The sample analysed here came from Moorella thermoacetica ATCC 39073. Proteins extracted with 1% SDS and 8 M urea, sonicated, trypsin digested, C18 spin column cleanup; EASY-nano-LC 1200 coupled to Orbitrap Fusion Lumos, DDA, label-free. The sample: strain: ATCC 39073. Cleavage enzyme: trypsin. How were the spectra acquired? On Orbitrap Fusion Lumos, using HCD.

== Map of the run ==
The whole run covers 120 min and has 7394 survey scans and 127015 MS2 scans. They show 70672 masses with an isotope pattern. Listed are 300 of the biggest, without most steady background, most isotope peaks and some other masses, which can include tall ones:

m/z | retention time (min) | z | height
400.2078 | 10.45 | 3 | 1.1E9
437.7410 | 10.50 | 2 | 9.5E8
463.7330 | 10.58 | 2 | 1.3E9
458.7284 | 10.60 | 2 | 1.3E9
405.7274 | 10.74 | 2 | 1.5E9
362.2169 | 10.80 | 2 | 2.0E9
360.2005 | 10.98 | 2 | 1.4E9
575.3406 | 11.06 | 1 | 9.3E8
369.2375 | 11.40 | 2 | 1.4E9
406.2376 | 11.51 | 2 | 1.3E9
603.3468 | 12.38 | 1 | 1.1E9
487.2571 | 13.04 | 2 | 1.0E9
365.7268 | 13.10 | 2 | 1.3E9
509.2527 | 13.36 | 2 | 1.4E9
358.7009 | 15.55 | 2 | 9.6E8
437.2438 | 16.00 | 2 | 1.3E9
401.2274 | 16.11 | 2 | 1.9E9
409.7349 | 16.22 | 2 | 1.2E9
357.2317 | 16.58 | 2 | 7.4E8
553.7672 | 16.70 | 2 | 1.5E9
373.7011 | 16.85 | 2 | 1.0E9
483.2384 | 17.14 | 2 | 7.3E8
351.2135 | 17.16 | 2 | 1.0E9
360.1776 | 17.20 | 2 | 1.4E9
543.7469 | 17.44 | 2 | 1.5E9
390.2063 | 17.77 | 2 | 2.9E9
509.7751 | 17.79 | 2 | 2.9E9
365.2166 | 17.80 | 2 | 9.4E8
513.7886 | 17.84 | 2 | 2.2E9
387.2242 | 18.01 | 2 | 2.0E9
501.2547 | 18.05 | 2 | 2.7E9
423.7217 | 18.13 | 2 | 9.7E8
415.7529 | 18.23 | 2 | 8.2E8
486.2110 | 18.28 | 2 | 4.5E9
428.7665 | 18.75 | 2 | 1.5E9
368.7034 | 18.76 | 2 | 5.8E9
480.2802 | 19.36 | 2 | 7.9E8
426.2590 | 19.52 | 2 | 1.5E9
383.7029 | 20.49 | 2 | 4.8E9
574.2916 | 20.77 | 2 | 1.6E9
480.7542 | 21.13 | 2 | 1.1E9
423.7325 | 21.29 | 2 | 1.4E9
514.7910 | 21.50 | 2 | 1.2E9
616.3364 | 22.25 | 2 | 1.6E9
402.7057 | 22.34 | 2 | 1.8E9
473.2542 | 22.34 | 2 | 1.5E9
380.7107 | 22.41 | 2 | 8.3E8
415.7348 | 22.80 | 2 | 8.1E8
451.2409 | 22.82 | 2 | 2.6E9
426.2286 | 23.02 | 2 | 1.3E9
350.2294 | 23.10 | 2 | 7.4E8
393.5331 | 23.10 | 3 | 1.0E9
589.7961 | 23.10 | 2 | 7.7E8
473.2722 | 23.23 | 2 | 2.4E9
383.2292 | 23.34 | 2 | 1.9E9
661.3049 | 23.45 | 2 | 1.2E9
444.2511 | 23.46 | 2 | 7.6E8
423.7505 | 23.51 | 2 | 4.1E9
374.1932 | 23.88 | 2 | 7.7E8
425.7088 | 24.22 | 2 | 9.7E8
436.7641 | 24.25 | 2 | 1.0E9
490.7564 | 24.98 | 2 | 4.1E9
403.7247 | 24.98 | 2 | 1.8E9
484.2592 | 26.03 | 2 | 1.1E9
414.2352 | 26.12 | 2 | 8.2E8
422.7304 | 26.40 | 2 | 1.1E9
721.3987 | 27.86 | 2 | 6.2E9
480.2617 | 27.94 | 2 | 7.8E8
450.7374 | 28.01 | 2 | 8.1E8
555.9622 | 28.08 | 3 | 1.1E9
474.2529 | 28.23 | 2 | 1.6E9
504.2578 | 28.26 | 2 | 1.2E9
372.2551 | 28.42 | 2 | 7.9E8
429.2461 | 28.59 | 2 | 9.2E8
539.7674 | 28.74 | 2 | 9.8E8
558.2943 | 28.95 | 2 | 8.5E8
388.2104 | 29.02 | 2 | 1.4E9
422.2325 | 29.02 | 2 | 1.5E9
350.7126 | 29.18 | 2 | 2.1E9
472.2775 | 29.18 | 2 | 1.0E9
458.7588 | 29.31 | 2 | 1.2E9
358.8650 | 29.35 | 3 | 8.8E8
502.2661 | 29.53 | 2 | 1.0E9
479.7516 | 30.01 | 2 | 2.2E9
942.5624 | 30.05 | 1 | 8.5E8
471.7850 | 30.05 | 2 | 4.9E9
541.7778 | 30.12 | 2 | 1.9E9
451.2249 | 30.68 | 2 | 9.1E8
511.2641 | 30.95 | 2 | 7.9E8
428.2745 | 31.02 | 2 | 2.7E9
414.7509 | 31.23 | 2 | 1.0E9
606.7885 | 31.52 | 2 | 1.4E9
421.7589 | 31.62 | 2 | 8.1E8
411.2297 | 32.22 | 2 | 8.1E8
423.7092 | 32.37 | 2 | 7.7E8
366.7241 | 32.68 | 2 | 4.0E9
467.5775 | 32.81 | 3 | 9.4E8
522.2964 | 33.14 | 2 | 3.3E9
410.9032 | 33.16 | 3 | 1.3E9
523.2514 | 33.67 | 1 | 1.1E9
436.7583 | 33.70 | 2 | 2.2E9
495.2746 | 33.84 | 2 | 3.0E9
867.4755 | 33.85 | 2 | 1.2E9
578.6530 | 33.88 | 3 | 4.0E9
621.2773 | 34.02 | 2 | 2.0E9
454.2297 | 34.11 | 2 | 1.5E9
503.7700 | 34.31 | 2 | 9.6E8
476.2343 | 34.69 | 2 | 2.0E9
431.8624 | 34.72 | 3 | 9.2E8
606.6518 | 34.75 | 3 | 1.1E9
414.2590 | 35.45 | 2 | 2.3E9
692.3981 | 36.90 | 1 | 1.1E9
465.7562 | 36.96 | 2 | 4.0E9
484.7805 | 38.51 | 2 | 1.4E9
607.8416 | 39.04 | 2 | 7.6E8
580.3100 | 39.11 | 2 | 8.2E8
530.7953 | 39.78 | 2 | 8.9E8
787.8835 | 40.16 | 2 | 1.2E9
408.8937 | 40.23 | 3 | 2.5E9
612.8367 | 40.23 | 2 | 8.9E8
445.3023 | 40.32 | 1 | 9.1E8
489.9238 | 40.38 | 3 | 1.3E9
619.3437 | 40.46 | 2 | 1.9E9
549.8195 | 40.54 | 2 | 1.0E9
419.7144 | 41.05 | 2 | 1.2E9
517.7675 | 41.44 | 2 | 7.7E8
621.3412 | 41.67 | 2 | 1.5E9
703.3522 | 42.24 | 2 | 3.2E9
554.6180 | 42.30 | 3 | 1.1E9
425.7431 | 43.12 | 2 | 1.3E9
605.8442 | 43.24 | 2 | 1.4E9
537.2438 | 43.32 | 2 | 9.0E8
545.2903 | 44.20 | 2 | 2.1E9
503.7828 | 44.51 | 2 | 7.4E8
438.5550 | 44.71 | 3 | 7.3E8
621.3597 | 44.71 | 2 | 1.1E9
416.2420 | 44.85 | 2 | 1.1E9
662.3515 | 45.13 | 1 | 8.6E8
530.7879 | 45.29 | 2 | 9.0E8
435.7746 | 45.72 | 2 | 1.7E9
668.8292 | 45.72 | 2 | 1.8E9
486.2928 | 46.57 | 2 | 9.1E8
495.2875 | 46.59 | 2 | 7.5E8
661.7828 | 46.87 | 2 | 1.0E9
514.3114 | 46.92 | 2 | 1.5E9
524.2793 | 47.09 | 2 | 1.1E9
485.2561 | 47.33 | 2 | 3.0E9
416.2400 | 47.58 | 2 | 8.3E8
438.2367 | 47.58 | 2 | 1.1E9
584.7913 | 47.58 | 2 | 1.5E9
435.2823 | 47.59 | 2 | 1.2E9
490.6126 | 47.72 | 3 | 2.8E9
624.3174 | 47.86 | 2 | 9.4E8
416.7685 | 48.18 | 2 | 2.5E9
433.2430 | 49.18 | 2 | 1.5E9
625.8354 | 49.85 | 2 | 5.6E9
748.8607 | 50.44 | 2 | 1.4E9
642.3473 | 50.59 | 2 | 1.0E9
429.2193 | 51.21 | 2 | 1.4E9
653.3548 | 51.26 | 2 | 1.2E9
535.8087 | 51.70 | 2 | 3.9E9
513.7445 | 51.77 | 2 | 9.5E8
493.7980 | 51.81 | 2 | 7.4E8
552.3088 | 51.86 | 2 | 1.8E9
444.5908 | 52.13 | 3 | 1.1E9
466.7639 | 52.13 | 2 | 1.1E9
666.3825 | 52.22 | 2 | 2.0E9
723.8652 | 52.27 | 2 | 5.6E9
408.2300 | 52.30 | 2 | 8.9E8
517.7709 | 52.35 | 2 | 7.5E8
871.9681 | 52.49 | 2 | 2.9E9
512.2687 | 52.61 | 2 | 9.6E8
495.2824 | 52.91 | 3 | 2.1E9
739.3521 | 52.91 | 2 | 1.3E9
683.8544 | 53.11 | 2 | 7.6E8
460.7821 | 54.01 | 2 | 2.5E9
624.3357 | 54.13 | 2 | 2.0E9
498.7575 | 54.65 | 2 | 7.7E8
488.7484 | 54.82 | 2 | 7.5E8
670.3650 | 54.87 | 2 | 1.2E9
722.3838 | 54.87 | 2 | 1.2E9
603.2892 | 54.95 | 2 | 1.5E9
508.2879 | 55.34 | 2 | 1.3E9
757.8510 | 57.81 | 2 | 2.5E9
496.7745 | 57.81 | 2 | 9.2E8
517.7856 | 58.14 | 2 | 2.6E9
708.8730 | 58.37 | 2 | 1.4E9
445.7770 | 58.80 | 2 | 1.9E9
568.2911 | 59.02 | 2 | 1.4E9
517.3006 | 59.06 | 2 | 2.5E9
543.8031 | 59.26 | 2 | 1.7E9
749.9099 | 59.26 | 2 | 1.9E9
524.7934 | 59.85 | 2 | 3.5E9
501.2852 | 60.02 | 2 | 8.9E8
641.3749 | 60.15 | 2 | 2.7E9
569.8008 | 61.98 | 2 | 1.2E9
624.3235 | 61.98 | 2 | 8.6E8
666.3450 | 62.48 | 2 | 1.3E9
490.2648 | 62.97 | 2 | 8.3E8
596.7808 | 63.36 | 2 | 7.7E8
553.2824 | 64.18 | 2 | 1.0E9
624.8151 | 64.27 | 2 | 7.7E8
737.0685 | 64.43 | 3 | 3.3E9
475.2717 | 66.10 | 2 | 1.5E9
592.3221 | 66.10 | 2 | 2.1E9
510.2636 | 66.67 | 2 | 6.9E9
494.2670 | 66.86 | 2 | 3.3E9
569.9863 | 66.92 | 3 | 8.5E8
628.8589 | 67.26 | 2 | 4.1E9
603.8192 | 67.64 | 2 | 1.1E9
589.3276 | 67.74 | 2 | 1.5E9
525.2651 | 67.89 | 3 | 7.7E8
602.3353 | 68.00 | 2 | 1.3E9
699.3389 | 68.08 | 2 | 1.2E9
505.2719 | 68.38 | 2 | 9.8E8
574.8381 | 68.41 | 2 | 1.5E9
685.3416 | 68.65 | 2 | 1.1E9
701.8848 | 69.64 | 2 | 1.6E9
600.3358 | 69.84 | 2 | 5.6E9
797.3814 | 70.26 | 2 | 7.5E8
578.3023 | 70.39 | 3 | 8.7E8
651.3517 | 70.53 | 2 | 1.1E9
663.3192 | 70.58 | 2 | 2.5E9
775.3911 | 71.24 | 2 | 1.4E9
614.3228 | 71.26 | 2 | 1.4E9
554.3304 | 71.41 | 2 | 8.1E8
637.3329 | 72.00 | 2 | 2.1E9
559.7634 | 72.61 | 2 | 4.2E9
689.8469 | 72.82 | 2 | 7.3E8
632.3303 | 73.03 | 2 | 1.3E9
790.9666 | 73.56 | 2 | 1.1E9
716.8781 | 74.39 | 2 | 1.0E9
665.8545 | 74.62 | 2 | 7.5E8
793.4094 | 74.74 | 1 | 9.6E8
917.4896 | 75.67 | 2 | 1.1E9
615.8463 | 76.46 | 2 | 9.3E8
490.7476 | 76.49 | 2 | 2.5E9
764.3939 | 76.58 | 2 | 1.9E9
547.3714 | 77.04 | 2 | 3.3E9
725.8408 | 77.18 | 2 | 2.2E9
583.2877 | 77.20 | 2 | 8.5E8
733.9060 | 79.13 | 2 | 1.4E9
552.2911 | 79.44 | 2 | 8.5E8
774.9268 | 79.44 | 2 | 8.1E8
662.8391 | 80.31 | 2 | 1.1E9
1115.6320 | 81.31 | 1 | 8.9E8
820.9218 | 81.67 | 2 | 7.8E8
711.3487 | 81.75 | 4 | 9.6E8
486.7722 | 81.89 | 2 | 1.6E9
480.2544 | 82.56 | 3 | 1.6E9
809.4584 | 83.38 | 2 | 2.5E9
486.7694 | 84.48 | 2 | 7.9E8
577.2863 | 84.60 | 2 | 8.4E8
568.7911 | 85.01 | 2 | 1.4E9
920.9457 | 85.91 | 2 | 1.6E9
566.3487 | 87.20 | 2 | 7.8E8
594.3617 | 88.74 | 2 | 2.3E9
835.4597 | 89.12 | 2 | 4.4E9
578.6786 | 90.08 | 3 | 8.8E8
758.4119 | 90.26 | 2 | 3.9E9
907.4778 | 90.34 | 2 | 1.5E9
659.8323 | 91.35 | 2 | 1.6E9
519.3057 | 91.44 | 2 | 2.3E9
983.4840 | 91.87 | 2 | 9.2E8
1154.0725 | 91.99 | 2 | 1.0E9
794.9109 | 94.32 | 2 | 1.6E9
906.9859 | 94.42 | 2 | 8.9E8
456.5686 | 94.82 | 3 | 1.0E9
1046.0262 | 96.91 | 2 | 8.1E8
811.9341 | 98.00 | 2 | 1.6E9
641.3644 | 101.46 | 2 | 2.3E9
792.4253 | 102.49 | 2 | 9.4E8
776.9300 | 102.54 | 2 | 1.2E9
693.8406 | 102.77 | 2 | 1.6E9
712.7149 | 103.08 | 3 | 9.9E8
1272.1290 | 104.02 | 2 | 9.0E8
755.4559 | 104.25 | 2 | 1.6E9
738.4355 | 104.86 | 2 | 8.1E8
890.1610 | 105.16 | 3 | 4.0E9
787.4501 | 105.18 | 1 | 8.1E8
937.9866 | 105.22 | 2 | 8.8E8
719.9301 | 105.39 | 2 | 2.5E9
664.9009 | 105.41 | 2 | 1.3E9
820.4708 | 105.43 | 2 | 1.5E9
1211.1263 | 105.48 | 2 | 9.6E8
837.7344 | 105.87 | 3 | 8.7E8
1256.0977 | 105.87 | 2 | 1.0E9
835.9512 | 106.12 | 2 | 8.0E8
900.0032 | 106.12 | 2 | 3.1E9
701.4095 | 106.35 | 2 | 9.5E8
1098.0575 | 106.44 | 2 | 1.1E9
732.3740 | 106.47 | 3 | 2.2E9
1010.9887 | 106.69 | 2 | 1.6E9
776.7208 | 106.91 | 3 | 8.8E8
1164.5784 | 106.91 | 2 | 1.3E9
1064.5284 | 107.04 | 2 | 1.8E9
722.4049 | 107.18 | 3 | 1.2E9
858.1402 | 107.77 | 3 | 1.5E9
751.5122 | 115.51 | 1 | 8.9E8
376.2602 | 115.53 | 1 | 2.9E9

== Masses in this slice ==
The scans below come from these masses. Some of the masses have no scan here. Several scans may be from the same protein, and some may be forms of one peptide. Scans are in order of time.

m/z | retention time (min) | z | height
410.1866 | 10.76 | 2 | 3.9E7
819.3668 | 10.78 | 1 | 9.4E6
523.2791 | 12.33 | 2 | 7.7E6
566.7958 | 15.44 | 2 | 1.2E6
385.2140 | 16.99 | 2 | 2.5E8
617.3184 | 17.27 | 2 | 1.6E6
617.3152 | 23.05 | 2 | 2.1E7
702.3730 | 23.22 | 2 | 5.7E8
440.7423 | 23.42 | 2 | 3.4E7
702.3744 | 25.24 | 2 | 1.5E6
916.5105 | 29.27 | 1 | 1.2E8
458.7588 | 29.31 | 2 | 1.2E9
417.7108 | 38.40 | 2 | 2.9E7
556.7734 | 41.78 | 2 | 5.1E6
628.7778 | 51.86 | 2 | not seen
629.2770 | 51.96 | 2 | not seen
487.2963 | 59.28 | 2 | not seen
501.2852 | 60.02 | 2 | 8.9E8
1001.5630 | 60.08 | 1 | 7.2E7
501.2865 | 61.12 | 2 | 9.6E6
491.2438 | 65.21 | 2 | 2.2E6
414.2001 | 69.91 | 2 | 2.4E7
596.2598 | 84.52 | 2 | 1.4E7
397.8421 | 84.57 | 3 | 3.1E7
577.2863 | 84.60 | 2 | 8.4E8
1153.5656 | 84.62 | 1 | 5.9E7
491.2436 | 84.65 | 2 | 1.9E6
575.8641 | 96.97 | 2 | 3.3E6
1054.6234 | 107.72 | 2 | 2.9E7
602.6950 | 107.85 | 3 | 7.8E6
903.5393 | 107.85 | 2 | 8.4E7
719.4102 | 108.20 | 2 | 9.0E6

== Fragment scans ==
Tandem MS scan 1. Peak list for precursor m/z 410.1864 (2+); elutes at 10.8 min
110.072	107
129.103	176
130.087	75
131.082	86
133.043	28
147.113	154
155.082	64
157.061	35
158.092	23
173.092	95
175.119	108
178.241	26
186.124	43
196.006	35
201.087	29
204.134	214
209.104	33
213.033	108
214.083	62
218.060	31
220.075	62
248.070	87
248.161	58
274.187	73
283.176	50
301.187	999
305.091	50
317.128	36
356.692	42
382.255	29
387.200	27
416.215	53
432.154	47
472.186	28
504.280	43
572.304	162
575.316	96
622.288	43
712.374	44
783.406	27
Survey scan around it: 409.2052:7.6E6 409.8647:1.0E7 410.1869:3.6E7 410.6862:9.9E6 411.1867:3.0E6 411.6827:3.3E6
Fragment assignments:
y1 147.113
y2 204.134
y3 301.187
y4 416.215
y6 572.304
b2 248.070
b3 305.091
y1-H2O 129.103
y1-NH3 130.087
y2-H2O 186.124
y3-H2O 283.176
a2 220.075
int PG 155.082
int C(cam)G 218.060
int C(cam)GV 317.128
int C(cam)GVD 432.154
immonium C(cam) 133.043
Call: SC(cam)GVDPGK
Assignment confidence: firm
Protein: Major facilitator superfamily MFS_1 (Moth_2413, Q2RFU4)
Probable co-eluting peptide: AEM(ox)PAHATEVR/3 at m/z 409.87, with y1 175.119, b2 201.087, y2 274.187, y4 504.280, y5 575.316, y6 712.374, y7 783.406

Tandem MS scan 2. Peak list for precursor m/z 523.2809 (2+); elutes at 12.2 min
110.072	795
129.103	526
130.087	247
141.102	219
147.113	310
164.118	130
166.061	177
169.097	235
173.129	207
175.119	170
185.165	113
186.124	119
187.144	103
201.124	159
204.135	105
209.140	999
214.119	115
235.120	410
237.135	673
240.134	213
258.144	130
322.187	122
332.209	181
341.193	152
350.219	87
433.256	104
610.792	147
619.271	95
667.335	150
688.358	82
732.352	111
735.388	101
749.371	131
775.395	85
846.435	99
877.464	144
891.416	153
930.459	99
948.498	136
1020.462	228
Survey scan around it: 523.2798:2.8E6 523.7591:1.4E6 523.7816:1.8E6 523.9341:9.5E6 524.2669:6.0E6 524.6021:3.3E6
Fragment assignments:
y1 147.113
y7 735.388
y9 877.464
y10 948.498
b2 169.097
b3 240.134
y1-H2O 129.103
y1-NH3 130.087
a2 141.102
Call: PAAATAETSVK
Assignment confidence: firm
Protein: Major facilitator superfamily MFS_1 (Moth_2413, Q2RFU4)

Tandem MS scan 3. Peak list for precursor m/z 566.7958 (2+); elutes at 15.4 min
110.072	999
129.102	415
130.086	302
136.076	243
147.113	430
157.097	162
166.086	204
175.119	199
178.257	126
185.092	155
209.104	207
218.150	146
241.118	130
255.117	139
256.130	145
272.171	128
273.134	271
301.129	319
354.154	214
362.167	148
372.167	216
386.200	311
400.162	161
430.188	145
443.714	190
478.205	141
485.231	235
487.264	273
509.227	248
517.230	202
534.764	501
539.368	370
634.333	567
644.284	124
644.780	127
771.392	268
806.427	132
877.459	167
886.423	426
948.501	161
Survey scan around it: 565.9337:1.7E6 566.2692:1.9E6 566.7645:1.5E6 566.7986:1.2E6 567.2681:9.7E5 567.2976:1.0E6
Compared with scan 2, this peptide measures about 87.03 Da heavier. Recurring here: that scan's y1, y9 and y10. Moved by the same mass: that scan's b2 to 256.130 (b3 here).
Fragment assignments:
y1 147.113
y6 634.333
y8 806.427
y9 877.459
y10 948.501
b2 185.092
b3 256.130
y1-H2O 129.102
y1-NH3 130.086
a2 157.097
Call: SPAAATAETSVK
Assignment confidence: good
Protein: Major facilitator superfamily MFS_1 (Moth_2413, Q2RFU4)

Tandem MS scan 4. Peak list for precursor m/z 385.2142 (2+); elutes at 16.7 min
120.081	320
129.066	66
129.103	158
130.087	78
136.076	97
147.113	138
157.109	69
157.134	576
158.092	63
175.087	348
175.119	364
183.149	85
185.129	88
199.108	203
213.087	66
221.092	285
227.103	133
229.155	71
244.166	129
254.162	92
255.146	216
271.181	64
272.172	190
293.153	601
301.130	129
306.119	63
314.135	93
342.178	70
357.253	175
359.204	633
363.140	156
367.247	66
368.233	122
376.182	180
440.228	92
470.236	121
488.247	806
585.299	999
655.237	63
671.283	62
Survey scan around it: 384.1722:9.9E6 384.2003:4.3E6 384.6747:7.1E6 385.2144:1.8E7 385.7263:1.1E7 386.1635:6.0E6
Fragment assignments:
y1 175.119
y2 272.172
y3 359.204
y4 488.247
y5 585.299
y5²⁺ 293.153
b2 185.129
y1-H2O 157.109
y1-NH3 158.092
y2-H2O 254.162
y2-NH3 255.146
y3-NH3 342.178
y4-H2O 470.236
a2 157.134
int PE-CO 199.108
int PE 227.103
int PES 314.135
Call: ALPESPR
Assignment confidence: firm
Protein: Major facilitator superfamily MFS_1 (Moth_2413, Q2RFU4)

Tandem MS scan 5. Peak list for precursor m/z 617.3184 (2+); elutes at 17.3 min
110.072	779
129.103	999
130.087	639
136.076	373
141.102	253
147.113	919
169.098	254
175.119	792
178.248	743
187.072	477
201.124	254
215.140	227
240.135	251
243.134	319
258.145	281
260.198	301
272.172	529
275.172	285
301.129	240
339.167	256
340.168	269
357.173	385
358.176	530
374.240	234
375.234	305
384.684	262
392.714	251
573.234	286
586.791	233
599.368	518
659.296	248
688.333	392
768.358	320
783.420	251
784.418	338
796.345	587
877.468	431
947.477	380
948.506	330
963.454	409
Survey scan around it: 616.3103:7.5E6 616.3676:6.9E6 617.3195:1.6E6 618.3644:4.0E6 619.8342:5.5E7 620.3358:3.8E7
Relative to scan 3, this peptide measures about 101.05 Da heavier. Recurring here: that scan's y1, y9 and y10. Moved by the same mass: scan 3's b3 to 357.173 (b4 here).
Fragment assignments:
y1 147.113
y9 877.468
y10 948.506
b4 357.173
y1-H2O 129.103
y1-NH3 130.087
b4-H2O 339.167
a3 258.145
int PAA 240.135
Call: TSPAAATAETSVK
Assignment confidence: fair
Protein: Major facilitator superfamily MFS_1 (Moth_2413, Q2RFU4), if the peptide is right

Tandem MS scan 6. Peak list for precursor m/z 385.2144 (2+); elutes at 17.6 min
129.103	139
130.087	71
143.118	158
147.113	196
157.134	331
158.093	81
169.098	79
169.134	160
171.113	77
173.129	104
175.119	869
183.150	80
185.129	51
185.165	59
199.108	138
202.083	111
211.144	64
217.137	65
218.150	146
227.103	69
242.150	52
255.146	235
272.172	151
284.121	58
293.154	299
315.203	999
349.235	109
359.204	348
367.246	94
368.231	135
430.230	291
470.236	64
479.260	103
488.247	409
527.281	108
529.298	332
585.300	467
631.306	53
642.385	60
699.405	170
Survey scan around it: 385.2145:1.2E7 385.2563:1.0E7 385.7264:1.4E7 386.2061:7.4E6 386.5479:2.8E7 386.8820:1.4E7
Same precursor as scan 4. Shared peaks include that scan's b2, y1, y2, y3, y4, y5 and y5²⁺.
Fragment assignments:
y1 175.119
y2 272.172
y3 359.204
y4 488.247
y5 585.300
y5²⁺ 293.154
b2 185.129
y1-NH3 158.093
y2-NH3 255.146
y4-H2O 470.236
a2 157.134
int LP-CO 183.150
int PE-CO 199.108
int LP 211.144
int PE 227.103
Call: ALPESPR
Assignment confidence: good
Protein: Major facilitator superfamily MFS_1 (Moth_2413, Q2RFU4)
Probable co-eluting peptide: AGIVDPAK/2 at m/z 385.72, with y1 147.113, y2 218.150, b3 242.150, y3 315.203, y4 430.230, y5 529.298, y6 642.385, y7 699.405

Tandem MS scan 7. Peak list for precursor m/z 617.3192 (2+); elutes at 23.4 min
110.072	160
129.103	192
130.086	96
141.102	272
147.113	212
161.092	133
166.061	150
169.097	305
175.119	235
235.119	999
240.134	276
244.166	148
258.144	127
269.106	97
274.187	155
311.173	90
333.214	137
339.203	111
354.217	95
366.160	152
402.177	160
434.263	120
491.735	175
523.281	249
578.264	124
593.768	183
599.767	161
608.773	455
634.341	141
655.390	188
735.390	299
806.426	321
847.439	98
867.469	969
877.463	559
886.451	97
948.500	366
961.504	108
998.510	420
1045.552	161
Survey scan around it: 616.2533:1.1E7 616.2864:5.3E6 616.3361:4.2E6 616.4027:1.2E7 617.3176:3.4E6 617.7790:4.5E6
Relative to scan 3, this peptide measures about 101.05 Da heavier. Shared peaks include that scan's y1, y6, y8, y9 and y10.
Fragment assignments:
y1 147.113
y3 333.214
y4 434.263
y6 634.341
y7 735.390
y8 806.426
y9 877.463
y10 948.500
y11 1045.552
y11²⁺ 523.281
y1-H2O 129.103
y1-NH3 130.086
a2 161.092
a3 258.144
int PAA 240.134
int PAAA 311.173
Call: TSPAAATAETSVK
Assignment confidence: firm
Protein: Major facilitator superfamily MFS_1 (Moth_2413, Q2RFU4)

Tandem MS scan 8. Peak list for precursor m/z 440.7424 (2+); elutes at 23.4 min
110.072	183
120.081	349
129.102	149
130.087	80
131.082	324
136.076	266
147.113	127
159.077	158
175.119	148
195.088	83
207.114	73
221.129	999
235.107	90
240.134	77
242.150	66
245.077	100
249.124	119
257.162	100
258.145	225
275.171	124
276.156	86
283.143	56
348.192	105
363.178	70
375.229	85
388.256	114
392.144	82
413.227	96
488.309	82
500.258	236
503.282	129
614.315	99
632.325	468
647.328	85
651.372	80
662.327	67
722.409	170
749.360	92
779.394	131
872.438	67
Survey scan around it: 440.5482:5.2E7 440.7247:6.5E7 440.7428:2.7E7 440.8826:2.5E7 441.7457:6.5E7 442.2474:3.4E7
Fragment assignments:
y1 147.113
y2 276.156
y3 375.229
y4 488.309
y5 651.372
y6 722.409
b2 159.077
y1-H2O 129.102
y1-NH3 130.087
y2-H2O 258.145
a2 131.082
int AYL 348.192
immonium Y 136.076
Call: SAAYLVEK
Assignment confidence: firm
Protein: Major facilitator superfamily MFS_1 (Moth_2413, Q2RFU4)

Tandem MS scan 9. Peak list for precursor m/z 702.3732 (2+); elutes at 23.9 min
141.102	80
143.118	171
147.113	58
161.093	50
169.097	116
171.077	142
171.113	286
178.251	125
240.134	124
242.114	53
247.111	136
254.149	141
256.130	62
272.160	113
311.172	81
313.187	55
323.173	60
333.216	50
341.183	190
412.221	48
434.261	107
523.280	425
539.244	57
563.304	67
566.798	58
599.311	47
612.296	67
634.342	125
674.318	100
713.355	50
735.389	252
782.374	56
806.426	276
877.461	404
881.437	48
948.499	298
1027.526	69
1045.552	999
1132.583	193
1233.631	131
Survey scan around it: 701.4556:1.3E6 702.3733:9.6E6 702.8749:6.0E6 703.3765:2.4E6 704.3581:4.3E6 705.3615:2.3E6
Against scan 7, the neutral mass is about 170.11 Da heavier. Recurring here: that scan's y4, y6, y7, y8, y9, y10, y11 and y11²⁺.
Fragment assignments:
y1 147.113
y3 333.216
y4 434.261
y5 563.304
y6 634.342
y7 735.389
y8 806.426
y9 877.461
y10 948.499
y11 1045.552
y11²⁺ 523.280
y12 1132.583
y12²⁺ 566.798
y13 1233.631
b2 171.113
b3 272.160
b3-H2O 254.149
b4-H2O 341.183
a2 143.118
int PA-CO 141.102
int PA 169.097
int PAA 240.134
int SPA 256.130
int PAAA 311.172
int PAAAT 412.221
Call: VATSPAAATAETSVK
Assignment confidence: firm
Protein: Major facilitator superfamily MFS_1 (Moth_2413, Q2RFU4)

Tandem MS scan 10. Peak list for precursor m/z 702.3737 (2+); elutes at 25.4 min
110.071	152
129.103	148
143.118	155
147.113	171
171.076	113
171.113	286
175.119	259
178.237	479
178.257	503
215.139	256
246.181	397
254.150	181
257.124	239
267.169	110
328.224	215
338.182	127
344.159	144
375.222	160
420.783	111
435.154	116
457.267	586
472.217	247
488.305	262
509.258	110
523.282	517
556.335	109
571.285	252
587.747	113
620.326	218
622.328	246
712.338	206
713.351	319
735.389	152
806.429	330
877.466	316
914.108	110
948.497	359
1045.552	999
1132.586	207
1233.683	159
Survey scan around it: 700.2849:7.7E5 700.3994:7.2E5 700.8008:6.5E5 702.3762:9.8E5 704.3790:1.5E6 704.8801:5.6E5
The same precursor as scan 9. Shared peaks include scan 9's y1, y7, y8, y9, y10, y11, y11²⁺ and y12.
Fragment assignments:
y1 147.113
y2 246.181
y7 735.389
y8 806.429
y9 877.466
y10 948.497
y11 1045.552
y11²⁺ 523.282
y12 1132.586
b2 171.113
y1-H2O 129.103
b3-H2O 254.150
a2 143.118
Call: VATSPAAATAETSVK
Assignment confidence: firm
Protein: Major facilitator superfamily MFS_1 (Moth_2413, Q2RFU4)

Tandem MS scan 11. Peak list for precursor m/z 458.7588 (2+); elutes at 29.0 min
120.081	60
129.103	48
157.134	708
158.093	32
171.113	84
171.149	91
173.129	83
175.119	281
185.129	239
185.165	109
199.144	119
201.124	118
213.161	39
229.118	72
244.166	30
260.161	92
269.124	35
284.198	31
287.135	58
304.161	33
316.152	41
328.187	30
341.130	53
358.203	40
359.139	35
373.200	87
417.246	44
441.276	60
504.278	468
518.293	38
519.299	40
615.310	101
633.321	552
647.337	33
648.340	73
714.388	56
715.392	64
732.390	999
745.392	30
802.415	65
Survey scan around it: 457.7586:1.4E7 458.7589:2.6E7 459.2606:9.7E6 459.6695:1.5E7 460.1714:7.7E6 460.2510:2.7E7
Fragment assignments:
y1 175.119
y2 304.161
y3 417.246
y4 504.278
y5 633.321
y6 732.390
b2 185.129
b3 284.198
y1-NH3 158.093
y2-NH3 287.135
y5-H2O 615.310
a2 157.134
int SI-CO 173.129
int IV-CO 185.165
int SI 201.124
int IV 213.161
int VE 229.118
int VES 316.152
Call: AIVESIER
Assignment confidence: firm
Protein: Major facilitator superfamily MFS_1 (Moth_2413, Q2RFU4)

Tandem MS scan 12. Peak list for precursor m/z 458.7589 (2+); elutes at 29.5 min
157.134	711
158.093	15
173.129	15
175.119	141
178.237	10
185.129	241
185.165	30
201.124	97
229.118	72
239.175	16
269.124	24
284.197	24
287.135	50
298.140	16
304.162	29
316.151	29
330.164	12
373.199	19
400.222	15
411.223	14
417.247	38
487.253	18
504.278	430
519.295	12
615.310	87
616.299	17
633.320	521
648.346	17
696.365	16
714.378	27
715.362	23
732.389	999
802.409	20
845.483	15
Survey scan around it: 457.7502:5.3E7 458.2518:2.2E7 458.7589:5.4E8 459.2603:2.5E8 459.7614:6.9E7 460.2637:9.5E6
Same precursor as scan 11 and at about the same time. Recurring here: that scan's b2, b3, y1, y2, y3, y4, y5 and y6.
Fragment assignments:
y1 175.119
y2 304.162
y3 417.247
y4 504.278
y5 633.320
y6 732.389
b2 185.129
b3 284.197
y1-NH3 158.093
y2-NH3 287.135
y3-NH3 400.222
y4-NH3 487.253
y5-H2O 615.310
y5-NH3 616.299
y6-H2O 714.378
y6-NH3 715.362
a2 157.134
int SI-CO 173.129
int SI 201.124
int VE 229.118
int VES-H2O 298.140
int VES 316.151
int ESI 330.164
Call: AIVESIER
Assignment confidence: firm
Protein: Major facilitator superfamily MFS_1 (Moth_2413, Q2RFU4)

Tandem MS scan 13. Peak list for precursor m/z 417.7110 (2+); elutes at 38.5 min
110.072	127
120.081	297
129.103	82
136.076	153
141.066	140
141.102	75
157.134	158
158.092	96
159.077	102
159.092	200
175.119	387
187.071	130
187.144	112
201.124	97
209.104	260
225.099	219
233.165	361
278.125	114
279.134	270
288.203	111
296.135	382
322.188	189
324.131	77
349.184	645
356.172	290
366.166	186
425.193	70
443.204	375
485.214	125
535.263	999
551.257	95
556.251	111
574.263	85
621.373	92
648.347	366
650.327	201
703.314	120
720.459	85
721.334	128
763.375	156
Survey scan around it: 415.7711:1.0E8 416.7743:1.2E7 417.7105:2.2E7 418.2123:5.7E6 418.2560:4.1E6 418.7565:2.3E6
Fragment assignments:
y1 175.119
y3 349.184
y4 535.263
y5 648.347
y6 763.375
b2 187.071
y1-NH3 158.092
a2 159.077
immonium W 159.092
Call: ADLWSSR
Assignment confidence: tentative
Alternative assignments: ADIWSSR - tentative
I/L variants: identical fragment masses.
Protein: Major facilitator superfamily MFS_1 (Moth_2413, Q2RFU4)

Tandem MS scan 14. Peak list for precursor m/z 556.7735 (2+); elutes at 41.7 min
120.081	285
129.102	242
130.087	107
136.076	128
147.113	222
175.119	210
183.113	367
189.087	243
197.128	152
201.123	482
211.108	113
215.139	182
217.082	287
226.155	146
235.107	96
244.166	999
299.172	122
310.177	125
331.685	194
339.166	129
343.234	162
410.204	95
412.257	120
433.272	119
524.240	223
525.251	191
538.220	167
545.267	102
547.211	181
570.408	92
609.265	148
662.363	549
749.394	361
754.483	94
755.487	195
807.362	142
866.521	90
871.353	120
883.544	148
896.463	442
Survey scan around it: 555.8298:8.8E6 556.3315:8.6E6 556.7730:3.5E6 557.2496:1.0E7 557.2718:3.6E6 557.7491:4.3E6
Fragment assignments:
y1 175.119
y5 662.363
y5²⁺ 331.685
y6 749.394
y7 896.463
b2 217.082
a2 189.087
immonium F 120.081
immonium Y 136.076
Call: SEFSPVQYR
Assignment confidence: firm
Protein: Major facilitator superfamily MFS_1 (Moth_2413, Q2RFU4)

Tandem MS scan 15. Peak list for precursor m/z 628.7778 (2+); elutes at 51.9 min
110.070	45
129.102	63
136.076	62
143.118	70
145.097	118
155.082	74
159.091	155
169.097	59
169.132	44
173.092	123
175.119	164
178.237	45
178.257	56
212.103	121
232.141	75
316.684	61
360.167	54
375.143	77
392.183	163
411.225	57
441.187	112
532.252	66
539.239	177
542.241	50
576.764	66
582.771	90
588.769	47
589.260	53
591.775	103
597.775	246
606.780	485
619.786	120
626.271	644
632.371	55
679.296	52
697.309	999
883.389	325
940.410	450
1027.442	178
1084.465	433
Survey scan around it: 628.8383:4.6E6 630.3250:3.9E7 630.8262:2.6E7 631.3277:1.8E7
Fragment assignments:
y1 175.119
y2 232.141
y4 539.239
y5 626.271
y6 697.309
y7 883.389
y8 940.410
y9 1027.442
y10 1084.465
b2 173.092
y3-NH3 375.143
y6-H2O 679.296
b2-H2O 155.082
b3-H2O 212.103
b6-H2O 542.241
a2 145.097
immonium W 159.091
Call: ATGSGWASFC(cam)GR
Assignment confidence: firm
Protein: Major facilitator superfamily MFS_1 (Moth_2413, Q2RFU4)

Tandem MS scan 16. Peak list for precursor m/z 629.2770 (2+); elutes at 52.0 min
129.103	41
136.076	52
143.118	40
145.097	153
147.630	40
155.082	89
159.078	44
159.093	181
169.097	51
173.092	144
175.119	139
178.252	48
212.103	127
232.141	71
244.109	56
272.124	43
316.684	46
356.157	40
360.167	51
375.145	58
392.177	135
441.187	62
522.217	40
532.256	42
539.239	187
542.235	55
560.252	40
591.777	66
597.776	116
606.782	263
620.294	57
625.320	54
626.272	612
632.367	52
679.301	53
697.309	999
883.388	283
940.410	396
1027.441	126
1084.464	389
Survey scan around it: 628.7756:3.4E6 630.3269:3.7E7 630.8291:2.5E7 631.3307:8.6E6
Fragment assignments:
y1 175.119
y2 232.141
y4 539.239
y5 626.272
y6 697.309
y7 883.388
y8 940.410
y9 1027.441
y10 1084.464
b2 173.092
b6 560.252
y3-NH3 375.145
y4-NH3 522.217
y6-H2O 679.301
b2-H2O 155.082
b3-H2O 212.103
b5-H2O 356.157
b6-H2O 542.235
a2 145.097
int TG 159.078
int GW 244.109
immonium W 159.093
Call: ATGSGWASFC(cam)GR selected as M+1
Assignment confidence: firm
Protein: Major facilitator superfamily MFS_1 (Moth_2413, Q2RFU4)

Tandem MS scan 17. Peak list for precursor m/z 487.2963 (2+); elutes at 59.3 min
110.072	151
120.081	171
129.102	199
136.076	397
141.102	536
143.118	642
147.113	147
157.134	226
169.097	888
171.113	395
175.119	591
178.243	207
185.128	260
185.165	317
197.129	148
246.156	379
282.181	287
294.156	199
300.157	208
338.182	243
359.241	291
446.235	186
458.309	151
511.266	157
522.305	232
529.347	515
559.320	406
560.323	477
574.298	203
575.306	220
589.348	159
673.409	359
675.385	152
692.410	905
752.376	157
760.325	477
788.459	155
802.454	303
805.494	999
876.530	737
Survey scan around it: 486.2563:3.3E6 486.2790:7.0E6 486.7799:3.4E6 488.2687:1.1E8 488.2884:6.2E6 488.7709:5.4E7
Fragment assignments:
y1 175.119
y4 458.309
y5 529.347
y6 692.410
y7 805.494
y8 876.530
b2 169.097
b3 282.181
y6-NH3 675.385
a2 141.102
int AV-CO 143.118
int AL-CO 157.134
int AV 171.113
int AL 185.128
immonium Y 136.076
Call: PALYAAVLR
Assignment confidence: firm
Protein: Major facilitator superfamily MFS_1 (Moth_2413, Q2RFU4)

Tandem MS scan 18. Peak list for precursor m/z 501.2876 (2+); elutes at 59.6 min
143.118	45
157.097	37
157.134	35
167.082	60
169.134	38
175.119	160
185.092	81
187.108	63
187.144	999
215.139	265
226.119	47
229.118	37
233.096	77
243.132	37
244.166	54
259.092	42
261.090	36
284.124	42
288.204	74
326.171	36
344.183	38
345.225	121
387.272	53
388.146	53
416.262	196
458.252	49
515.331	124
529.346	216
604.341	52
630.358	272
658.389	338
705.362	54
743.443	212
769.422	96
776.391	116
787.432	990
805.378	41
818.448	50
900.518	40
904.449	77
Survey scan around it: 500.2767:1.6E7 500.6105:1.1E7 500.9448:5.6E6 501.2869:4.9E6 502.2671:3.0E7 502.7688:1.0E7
Fragment assignments:
y1 175.119
y2 288.204
y3 345.225
y4 416.262
y5 529.346
y6 658.389
y7 787.432
y8 900.518
b2 215.139
b3 344.183
y7-H2O 769.422
b3-H2O 326.171
a2 187.144
int LE 243.132
int EE 259.092
Call: TLEELAGIR
Assignment confidence: firm
Protein: Major facilitator superfamily MFS_1 (Moth_2413, Q2RFU4)
Probable co-eluting peptide: EMLDQVLR/2 at m/z 502.27, with b2 261.090, y3 387.272, y4 515.331, y5 630.358, y6 743.443

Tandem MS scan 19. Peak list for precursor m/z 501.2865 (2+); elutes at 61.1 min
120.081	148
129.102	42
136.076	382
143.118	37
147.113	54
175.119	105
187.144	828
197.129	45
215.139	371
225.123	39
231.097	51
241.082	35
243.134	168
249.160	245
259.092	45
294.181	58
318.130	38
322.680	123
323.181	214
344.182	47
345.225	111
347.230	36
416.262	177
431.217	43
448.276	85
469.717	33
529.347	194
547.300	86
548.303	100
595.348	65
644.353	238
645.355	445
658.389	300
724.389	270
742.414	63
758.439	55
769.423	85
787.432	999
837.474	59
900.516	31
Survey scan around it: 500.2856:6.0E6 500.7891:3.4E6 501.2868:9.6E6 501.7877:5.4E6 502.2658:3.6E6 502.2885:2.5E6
Same precursor as scan 18, but 2 min later. Shared peaks include that scan's b3, y1, y3, y4, y5, y6, y7 and y8.
Fragment assignments:
y1 175.119
y3 345.225
y4 416.262
y5 529.347
y6 658.389
y7 787.432
y8 900.516
b2 215.139
b3 344.182
y7-H2O 769.423
b2-H2O 197.129
a2 187.144
int LE-H2O 225.123
int LE 243.134
Call: TLEELAGIR
Assignment confidence: firm
Protein: Major facilitator superfamily MFS_1 (Moth_2413, Q2RFU4)
Probable co-eluting peptide: EEFFTSLK/2 at m/z 500.75, with y1 147.113, b2 259.092, y3 347.230, y4 448.276, y5 595.348, y6 742.414

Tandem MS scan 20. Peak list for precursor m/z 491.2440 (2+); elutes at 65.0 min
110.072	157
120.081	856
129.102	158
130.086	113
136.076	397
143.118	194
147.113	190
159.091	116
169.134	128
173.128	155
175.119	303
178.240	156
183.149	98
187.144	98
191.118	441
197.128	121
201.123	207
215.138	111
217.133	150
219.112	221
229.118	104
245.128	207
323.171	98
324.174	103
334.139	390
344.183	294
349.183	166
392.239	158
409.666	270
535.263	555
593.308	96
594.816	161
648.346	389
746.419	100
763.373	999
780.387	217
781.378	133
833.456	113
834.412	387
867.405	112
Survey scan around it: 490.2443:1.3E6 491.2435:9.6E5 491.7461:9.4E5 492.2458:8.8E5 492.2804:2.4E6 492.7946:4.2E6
Fragment assignments:
y1 175.119
y3 349.183
y4 535.263
y5 648.346
y6 763.373
y7 834.412
b2 219.112
b3 334.139
a2 191.118
int DL-CO 201.123
int DL 229.118
immonium F 120.081
immonium W 159.091
Call: FADLWSSR
Assignment confidence: tentative
Alternative assignments: FADIWSSR - tentative
I/L variants: identical fragment masses.
Protein: Major facilitator superfamily MFS_1 (Moth_2413, Q2RFU4)

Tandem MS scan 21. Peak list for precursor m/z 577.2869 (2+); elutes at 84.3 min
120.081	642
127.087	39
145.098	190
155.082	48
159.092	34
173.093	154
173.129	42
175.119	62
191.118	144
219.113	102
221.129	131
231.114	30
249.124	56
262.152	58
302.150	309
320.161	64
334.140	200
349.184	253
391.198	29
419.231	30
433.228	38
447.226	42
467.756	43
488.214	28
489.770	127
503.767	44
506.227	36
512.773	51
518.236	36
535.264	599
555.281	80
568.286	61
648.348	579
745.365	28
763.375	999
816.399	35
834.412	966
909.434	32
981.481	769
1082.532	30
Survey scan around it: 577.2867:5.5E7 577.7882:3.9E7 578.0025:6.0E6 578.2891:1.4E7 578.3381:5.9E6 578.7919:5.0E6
Fragment assignments:
y1 175.119
y2 262.152
y3 349.184
y4 535.264
y5 648.348
y6 763.375
y7 834.412
y8 981.481
y9 1082.532
b2 173.093
b3 320.161
b4 391.198
b5 506.227
y4-NH3 518.236
y6-H2O 745.365
y7-H2O 816.399
b2-H2O 155.082
b3-H2O 302.150
b5-H2O 488.214
a2 145.098
prec-H2O²⁺ 568.286
int FA-CO 191.118
int FA 219.113
int TF-CO 221.129
int TF-H2O 231.114
int TF 249.124
int FAD 334.140
int FADL 447.226
immonium F 120.081
immonium W 159.092
Call: ATFADLWSSR
Assignment confidence: firm
Protein: Major facilitator superfamily MFS_1 (Moth_2413, Q2RFU4)

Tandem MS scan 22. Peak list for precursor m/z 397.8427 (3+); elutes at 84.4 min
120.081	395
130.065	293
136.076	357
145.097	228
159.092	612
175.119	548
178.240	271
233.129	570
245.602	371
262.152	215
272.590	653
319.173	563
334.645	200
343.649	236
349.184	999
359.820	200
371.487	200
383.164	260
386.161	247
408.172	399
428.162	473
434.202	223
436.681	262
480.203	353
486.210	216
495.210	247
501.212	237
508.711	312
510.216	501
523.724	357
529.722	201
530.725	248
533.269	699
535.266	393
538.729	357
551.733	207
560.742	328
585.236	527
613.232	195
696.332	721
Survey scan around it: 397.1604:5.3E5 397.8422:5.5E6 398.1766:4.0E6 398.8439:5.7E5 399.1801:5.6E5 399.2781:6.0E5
Relative to scan 21, the neutral mass is about 37.95 Da heavier. Shared peaks include that scan's y1, y2, y3 and y4.
Fragment assignments:
y1 175.119
y2 262.152
y3 349.184
y4 535.266
y7²⁺ 436.681
y8²⁺ 510.216
y9²⁺ 560.742
y8-H2O²⁺ 501.212
y9-H2O²⁺ 551.733
a2 145.097
immonium F 120.081
immonium W 159.092
Call: ATFADLWSSR, carrying a calcium ion in place of two protons (+37.947 Da) at an undetermined site
Assignment confidence: good
Protein: Major facilitator superfamily MFS_1 (Moth_2413, Q2RFU4)

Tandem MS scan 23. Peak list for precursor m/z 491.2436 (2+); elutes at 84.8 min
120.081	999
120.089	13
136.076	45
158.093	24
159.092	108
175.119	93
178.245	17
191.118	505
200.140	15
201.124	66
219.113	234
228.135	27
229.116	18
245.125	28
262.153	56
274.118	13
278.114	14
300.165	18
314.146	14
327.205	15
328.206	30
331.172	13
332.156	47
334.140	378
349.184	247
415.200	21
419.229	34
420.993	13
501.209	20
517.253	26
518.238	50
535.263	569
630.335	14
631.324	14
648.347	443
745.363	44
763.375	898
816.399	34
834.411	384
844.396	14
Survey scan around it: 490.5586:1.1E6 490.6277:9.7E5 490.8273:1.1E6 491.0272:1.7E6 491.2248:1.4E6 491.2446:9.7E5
Fragment assignments:
y1 175.119
y2 262.153
y3 349.184
y4 535.263
y5 648.347
y6 763.375
y7 834.411
b2 219.113
b3 334.140
y1-NH3 158.093
y2-NH3 245.125
y3-H2O 331.172
y3-NH3 332.156
y4-H2O 517.253
y4-NH3 518.238
y5-H2O 630.335
y5-NH3 631.324
y6-H2O 745.363
y7-H2O 816.399
a2 191.118
int WS 274.118
int DLW 415.200
immonium F 120.081
immonium W 159.092
Call: FADLWSSR
Assignment confidence: tentative
Alternative assignments: FADIWSSR - tentative
I/L variants: identical fragment masses.
Protein: Major facilitator superfamily MFS_1 (Moth_2413, Q2RFU4)

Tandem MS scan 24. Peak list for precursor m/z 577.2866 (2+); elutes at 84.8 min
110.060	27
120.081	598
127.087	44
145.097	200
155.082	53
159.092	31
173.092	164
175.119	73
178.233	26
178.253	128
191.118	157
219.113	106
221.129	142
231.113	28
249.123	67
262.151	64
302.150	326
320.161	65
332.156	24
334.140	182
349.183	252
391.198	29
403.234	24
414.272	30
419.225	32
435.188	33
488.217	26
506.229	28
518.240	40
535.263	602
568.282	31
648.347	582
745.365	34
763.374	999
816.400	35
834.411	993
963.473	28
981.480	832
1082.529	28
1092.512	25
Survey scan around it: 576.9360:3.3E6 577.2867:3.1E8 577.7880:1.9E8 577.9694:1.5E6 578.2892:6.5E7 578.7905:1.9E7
Same precursor as scan 21 and at about the same time. Shared peaks include scan 21's y2, y3, y4, y5, y6, y7, y8 and y9.
Fragment assignments:
y1 175.119
y2 262.151
y3 349.183
y4 535.263
y5 648.347
y6 763.374
y7 834.411
y8 981.480
y9 1082.529
b2 173.092
b3 320.161
b4 391.198
b5 506.229
y3-NH3 332.156
y4-NH3 518.240
y6-H2O 745.365
y7-H2O 816.400
y8-H2O 963.473
b2-H2O 155.082
b3-H2O 302.150
b5-H2O 488.217
a2 145.097
prec-H2O²⁺ 568.282
int FA-CO 191.118
int FA 219.113
int TF-CO 221.129
int TF-H2O 231.113
int TF 249.123
int FAD 334.140
int TFAD 435.188
immonium F 120.081
immonium W 159.092
Call: ATFADLWSSR
Assignment confidence: firm
Protein: Major facilitator superfamily MFS_1 (Moth_2413, Q2RFU4)

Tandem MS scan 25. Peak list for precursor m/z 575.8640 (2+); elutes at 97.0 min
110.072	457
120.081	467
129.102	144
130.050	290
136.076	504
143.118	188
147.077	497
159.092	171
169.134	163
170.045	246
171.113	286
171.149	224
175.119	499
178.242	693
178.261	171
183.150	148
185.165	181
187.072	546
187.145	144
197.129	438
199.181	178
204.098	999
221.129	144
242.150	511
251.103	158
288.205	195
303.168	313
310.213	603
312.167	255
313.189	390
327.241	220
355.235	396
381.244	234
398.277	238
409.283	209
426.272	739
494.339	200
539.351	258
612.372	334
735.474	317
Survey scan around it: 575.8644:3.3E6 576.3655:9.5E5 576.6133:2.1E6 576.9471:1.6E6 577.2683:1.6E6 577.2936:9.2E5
Fragment assignments:
y1 147.077
y2 204.098
y3 303.168
y6 612.372
b2 171.113
b3 242.150
b4 355.235
b6 539.351
b8 735.474
y1-NH3 130.050
y2-NH3 187.072
a2 143.118
a4 327.241
int PVI 310.213
int PVIV 409.283
Call: IGAILAPVIVGQ
Assignment confidence: firm
Protein: Major facilitator superfamily MFS_1 (Moth_2413, Q2RFU4)

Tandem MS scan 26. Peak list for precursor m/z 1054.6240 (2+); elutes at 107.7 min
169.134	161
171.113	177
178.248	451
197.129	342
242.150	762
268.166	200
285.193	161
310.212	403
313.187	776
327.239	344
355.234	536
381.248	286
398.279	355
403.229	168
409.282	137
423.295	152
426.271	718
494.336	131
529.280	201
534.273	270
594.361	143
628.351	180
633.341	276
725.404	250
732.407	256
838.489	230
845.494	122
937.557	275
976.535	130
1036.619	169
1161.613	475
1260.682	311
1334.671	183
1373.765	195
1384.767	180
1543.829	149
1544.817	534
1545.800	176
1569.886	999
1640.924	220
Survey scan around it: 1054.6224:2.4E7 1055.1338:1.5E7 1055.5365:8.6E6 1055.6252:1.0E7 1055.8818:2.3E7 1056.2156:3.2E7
Against scan 25, this peptide measures about 957.52 Da heavier. Shared peaks include scan 25's b2, b3 and b4. Moved by the same mass: scan 25's y2 to 1161.613 (y11 here), y3 to 1260.682 (y12 here), y6 to 1569.886 (y15 here).
Fragment assignments:
y4 403.229
y5 534.273
y6 633.341
y7 732.407
y8 845.494
y9 976.535
y11 1161.613
y12 1260.682
y13 1373.765
y15 1569.886
y16 1640.924
b2 171.113
b3 242.150
b4 355.234
a4 327.239
int PV-CO 169.134
int PV 197.129
int APV 268.166
int PVI 310.212
int LAPV 381.248
int PVIV 409.282
int PVIVGQ 594.361
Call: IGAILAPVIVGQMIVVMGQAK
Assignment confidence: firm
Protein: Major facilitator superfamily MFS_1 (Moth_2413, Q2RFU4)

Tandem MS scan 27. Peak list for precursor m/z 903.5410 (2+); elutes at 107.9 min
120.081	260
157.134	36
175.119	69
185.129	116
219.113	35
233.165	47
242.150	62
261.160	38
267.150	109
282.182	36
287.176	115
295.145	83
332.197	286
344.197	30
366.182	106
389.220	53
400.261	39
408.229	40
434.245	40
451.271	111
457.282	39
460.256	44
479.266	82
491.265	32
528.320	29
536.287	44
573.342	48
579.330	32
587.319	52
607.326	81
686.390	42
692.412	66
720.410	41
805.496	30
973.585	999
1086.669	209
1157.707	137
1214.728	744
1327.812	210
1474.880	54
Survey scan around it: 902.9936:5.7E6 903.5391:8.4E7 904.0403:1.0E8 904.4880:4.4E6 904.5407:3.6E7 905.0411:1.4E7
Relative to scan 17, this peptide measures about 832.49 Da heavier. Shared peaks include that scan's y1, y6 and y7.
Fragment assignments:
y1 175.119
y6 692.412
y7 805.496
y9 973.585
y10 1086.669
y11 1157.707
y12 1214.728
y13 1327.812
y14 1474.880
b2 185.129
b3 332.197
b4 479.266
b7 720.410
a2 157.134
a4 451.271
int AF 219.113
int FI-CO 233.165
int IGA 242.150
int FI 261.160
int FF-CO 267.150
int ALP 282.182
int FF 295.145
int AFF 366.182
int FIGA 389.220
int FFI 408.229
int PALYAA 587.319
immonium F 120.081
Call: LAFFIGALPALYAAVLR
Assignment confidence: firm
Protein: Major facilitator superfamily MFS_1 (Moth_2413, Q2RFU4)

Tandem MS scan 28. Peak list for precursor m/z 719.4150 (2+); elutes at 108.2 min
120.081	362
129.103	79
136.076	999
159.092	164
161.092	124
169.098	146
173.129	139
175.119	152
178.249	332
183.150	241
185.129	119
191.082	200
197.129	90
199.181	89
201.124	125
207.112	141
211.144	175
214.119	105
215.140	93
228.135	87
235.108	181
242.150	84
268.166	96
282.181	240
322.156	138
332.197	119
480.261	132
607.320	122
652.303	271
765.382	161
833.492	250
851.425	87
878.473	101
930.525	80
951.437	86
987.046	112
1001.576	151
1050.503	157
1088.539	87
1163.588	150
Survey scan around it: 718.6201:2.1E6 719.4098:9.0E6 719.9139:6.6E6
Fragment assignments:
y2 161.092
b2 185.129
b3 332.197
b8 833.492
b10 1001.576
int IGA 242.150
int ALP 282.181
immonium F 120.081
immonium Y 136.076
Call: LAFFIGALPALYAA
Assignment confidence: tentative
Protein: Major facilitator superfamily MFS_1 (Moth_2413, Q2RFU4), if the peptide is right

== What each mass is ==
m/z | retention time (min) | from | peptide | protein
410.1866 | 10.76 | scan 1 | SC(cam)GVDPGK | Major facilitator superfamily MFS_1 (Q2RFU4)
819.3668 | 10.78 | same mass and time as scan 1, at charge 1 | SC(cam)GVDPGK | Major facilitator superfamily MFS_1 (Q2RFU4)
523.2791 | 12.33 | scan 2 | PAAATAETSVK | Major facilitator superfamily MFS_1 (Q2RFU4)
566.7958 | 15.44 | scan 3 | SPAAATAETSVK | Major facilitator superfamily MFS_1 (Q2RFU4)
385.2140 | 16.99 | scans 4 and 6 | ALPESPR | Major facilitator superfamily MFS_1 (Q2RFU4)
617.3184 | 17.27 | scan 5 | TSPAAATAETSVK (uncertain) | Major facilitator superfamily MFS_1 (Q2RFU4), if the peptide is right
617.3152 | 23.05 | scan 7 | TSPAAATAETSVK | Major facilitator superfamily MFS_1 (Q2RFU4)
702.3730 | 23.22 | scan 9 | VATSPAAATAETSVK | Major facilitator superfamily MFS_1 (Q2RFU4)
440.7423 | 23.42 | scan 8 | SAAYLVEK | Major facilitator superfamily MFS_1 (Q2RFU4)
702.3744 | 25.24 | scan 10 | VATSPAAATAETSVK | Major facilitator superfamily MFS_1 (Q2RFU4)
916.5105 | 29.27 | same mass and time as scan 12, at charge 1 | AIVESIER | Major facilitator superfamily MFS_1 (Q2RFU4)
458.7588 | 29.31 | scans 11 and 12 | AIVESIER | Major facilitator superfamily MFS_1 (Q2RFU4)
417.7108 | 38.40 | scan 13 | ADLWSSR (I or L uncertain) | Major facilitator superfamily MFS_1 (Q2RFU4)
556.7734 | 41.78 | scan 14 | SEFSPVQYR | Major facilitator superfamily MFS_1 (Q2RFU4)
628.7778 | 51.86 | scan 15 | ATGSGWASFC(cam)GR | Major facilitator superfamily MFS_1 (Q2RFU4)
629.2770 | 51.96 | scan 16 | ATGSGWASFC(cam)GR selected as M+1 | Major facilitator superfamily MFS_1 (Q2RFU4)
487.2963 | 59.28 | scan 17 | PALYAAVLR | Major facilitator superfamily MFS_1 (Q2RFU4)
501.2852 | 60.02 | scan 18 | TLEELAGIR | Major facilitator superfamily MFS_1 (Q2RFU4)
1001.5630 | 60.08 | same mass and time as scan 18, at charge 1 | TLEELAGIR | Major facilitator superfamily MFS_1 (Q2RFU4)
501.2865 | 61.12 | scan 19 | TLEELAGIR | Major facilitator superfamily MFS_1 (Q2RFU4)
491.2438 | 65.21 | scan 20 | FADLWSSR (I or L uncertain) | Major facilitator superfamily MFS_1 (Q2RFU4)
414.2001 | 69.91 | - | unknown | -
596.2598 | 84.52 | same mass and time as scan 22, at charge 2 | ATFADLWSSR, carrying a calcium ion in place of two protons (+37.947 Da) at an undetermined site | Major facilitator superfamily MFS_1 (Q2RFU4)
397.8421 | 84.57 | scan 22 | ATFADLWSSR + a calcium ion in place of two protons (+37.947 Da) (site open) | Major facilitator superfamily MFS_1 (Q2RFU4)
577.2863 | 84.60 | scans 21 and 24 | ATFADLWSSR | Major facilitator superfamily MFS_1 (Q2RFU4)
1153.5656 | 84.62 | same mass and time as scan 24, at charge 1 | ATFADLWSSR | Major facilitator superfamily MFS_1 (Q2RFU4)
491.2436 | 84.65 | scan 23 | FADLWSSR (I or L uncertain) | Major facilitator superfamily MFS_1 (Q2RFU4)
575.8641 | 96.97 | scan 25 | IGAILAPVIVGQ | Major facilitator superfamily MFS_1 (Q2RFU4)
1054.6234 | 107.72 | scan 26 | IGAILAPVIVGQMIVVMGQAK | Major facilitator superfamily MFS_1 (Q2RFU4)
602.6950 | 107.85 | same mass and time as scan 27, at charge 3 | LAFFIGALPALYAAVLR | Major facilitator superfamily MFS_1 (Q2RFU4)
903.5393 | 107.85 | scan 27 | LAFFIGALPALYAAVLR | Major facilitator superfamily MFS_1 (Q2RFU4)
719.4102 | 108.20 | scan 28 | LAFFIGALPALYAA (uncertain) | Major facilitator superfamily MFS_1 (Q2RFU4), if the peptide is right

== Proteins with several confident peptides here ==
- Scans 1, 2, 3, 4, 6, 7, 8, 9, 10, 11, 12, 13, 14, 15, 16, 17, 18, 19, 20, 21, 22, 23, 24, 25, 26 and 27: 18 peptides of Major facilitator superfamily MFS_1 (Moth_2413, Q2RFU4). These scans cover residues 132-140, 173-189, 191-197, 210-250, 307-314, 376-408 and 439-447 of its 447 residues. Scans 5 and 28 may belong here too.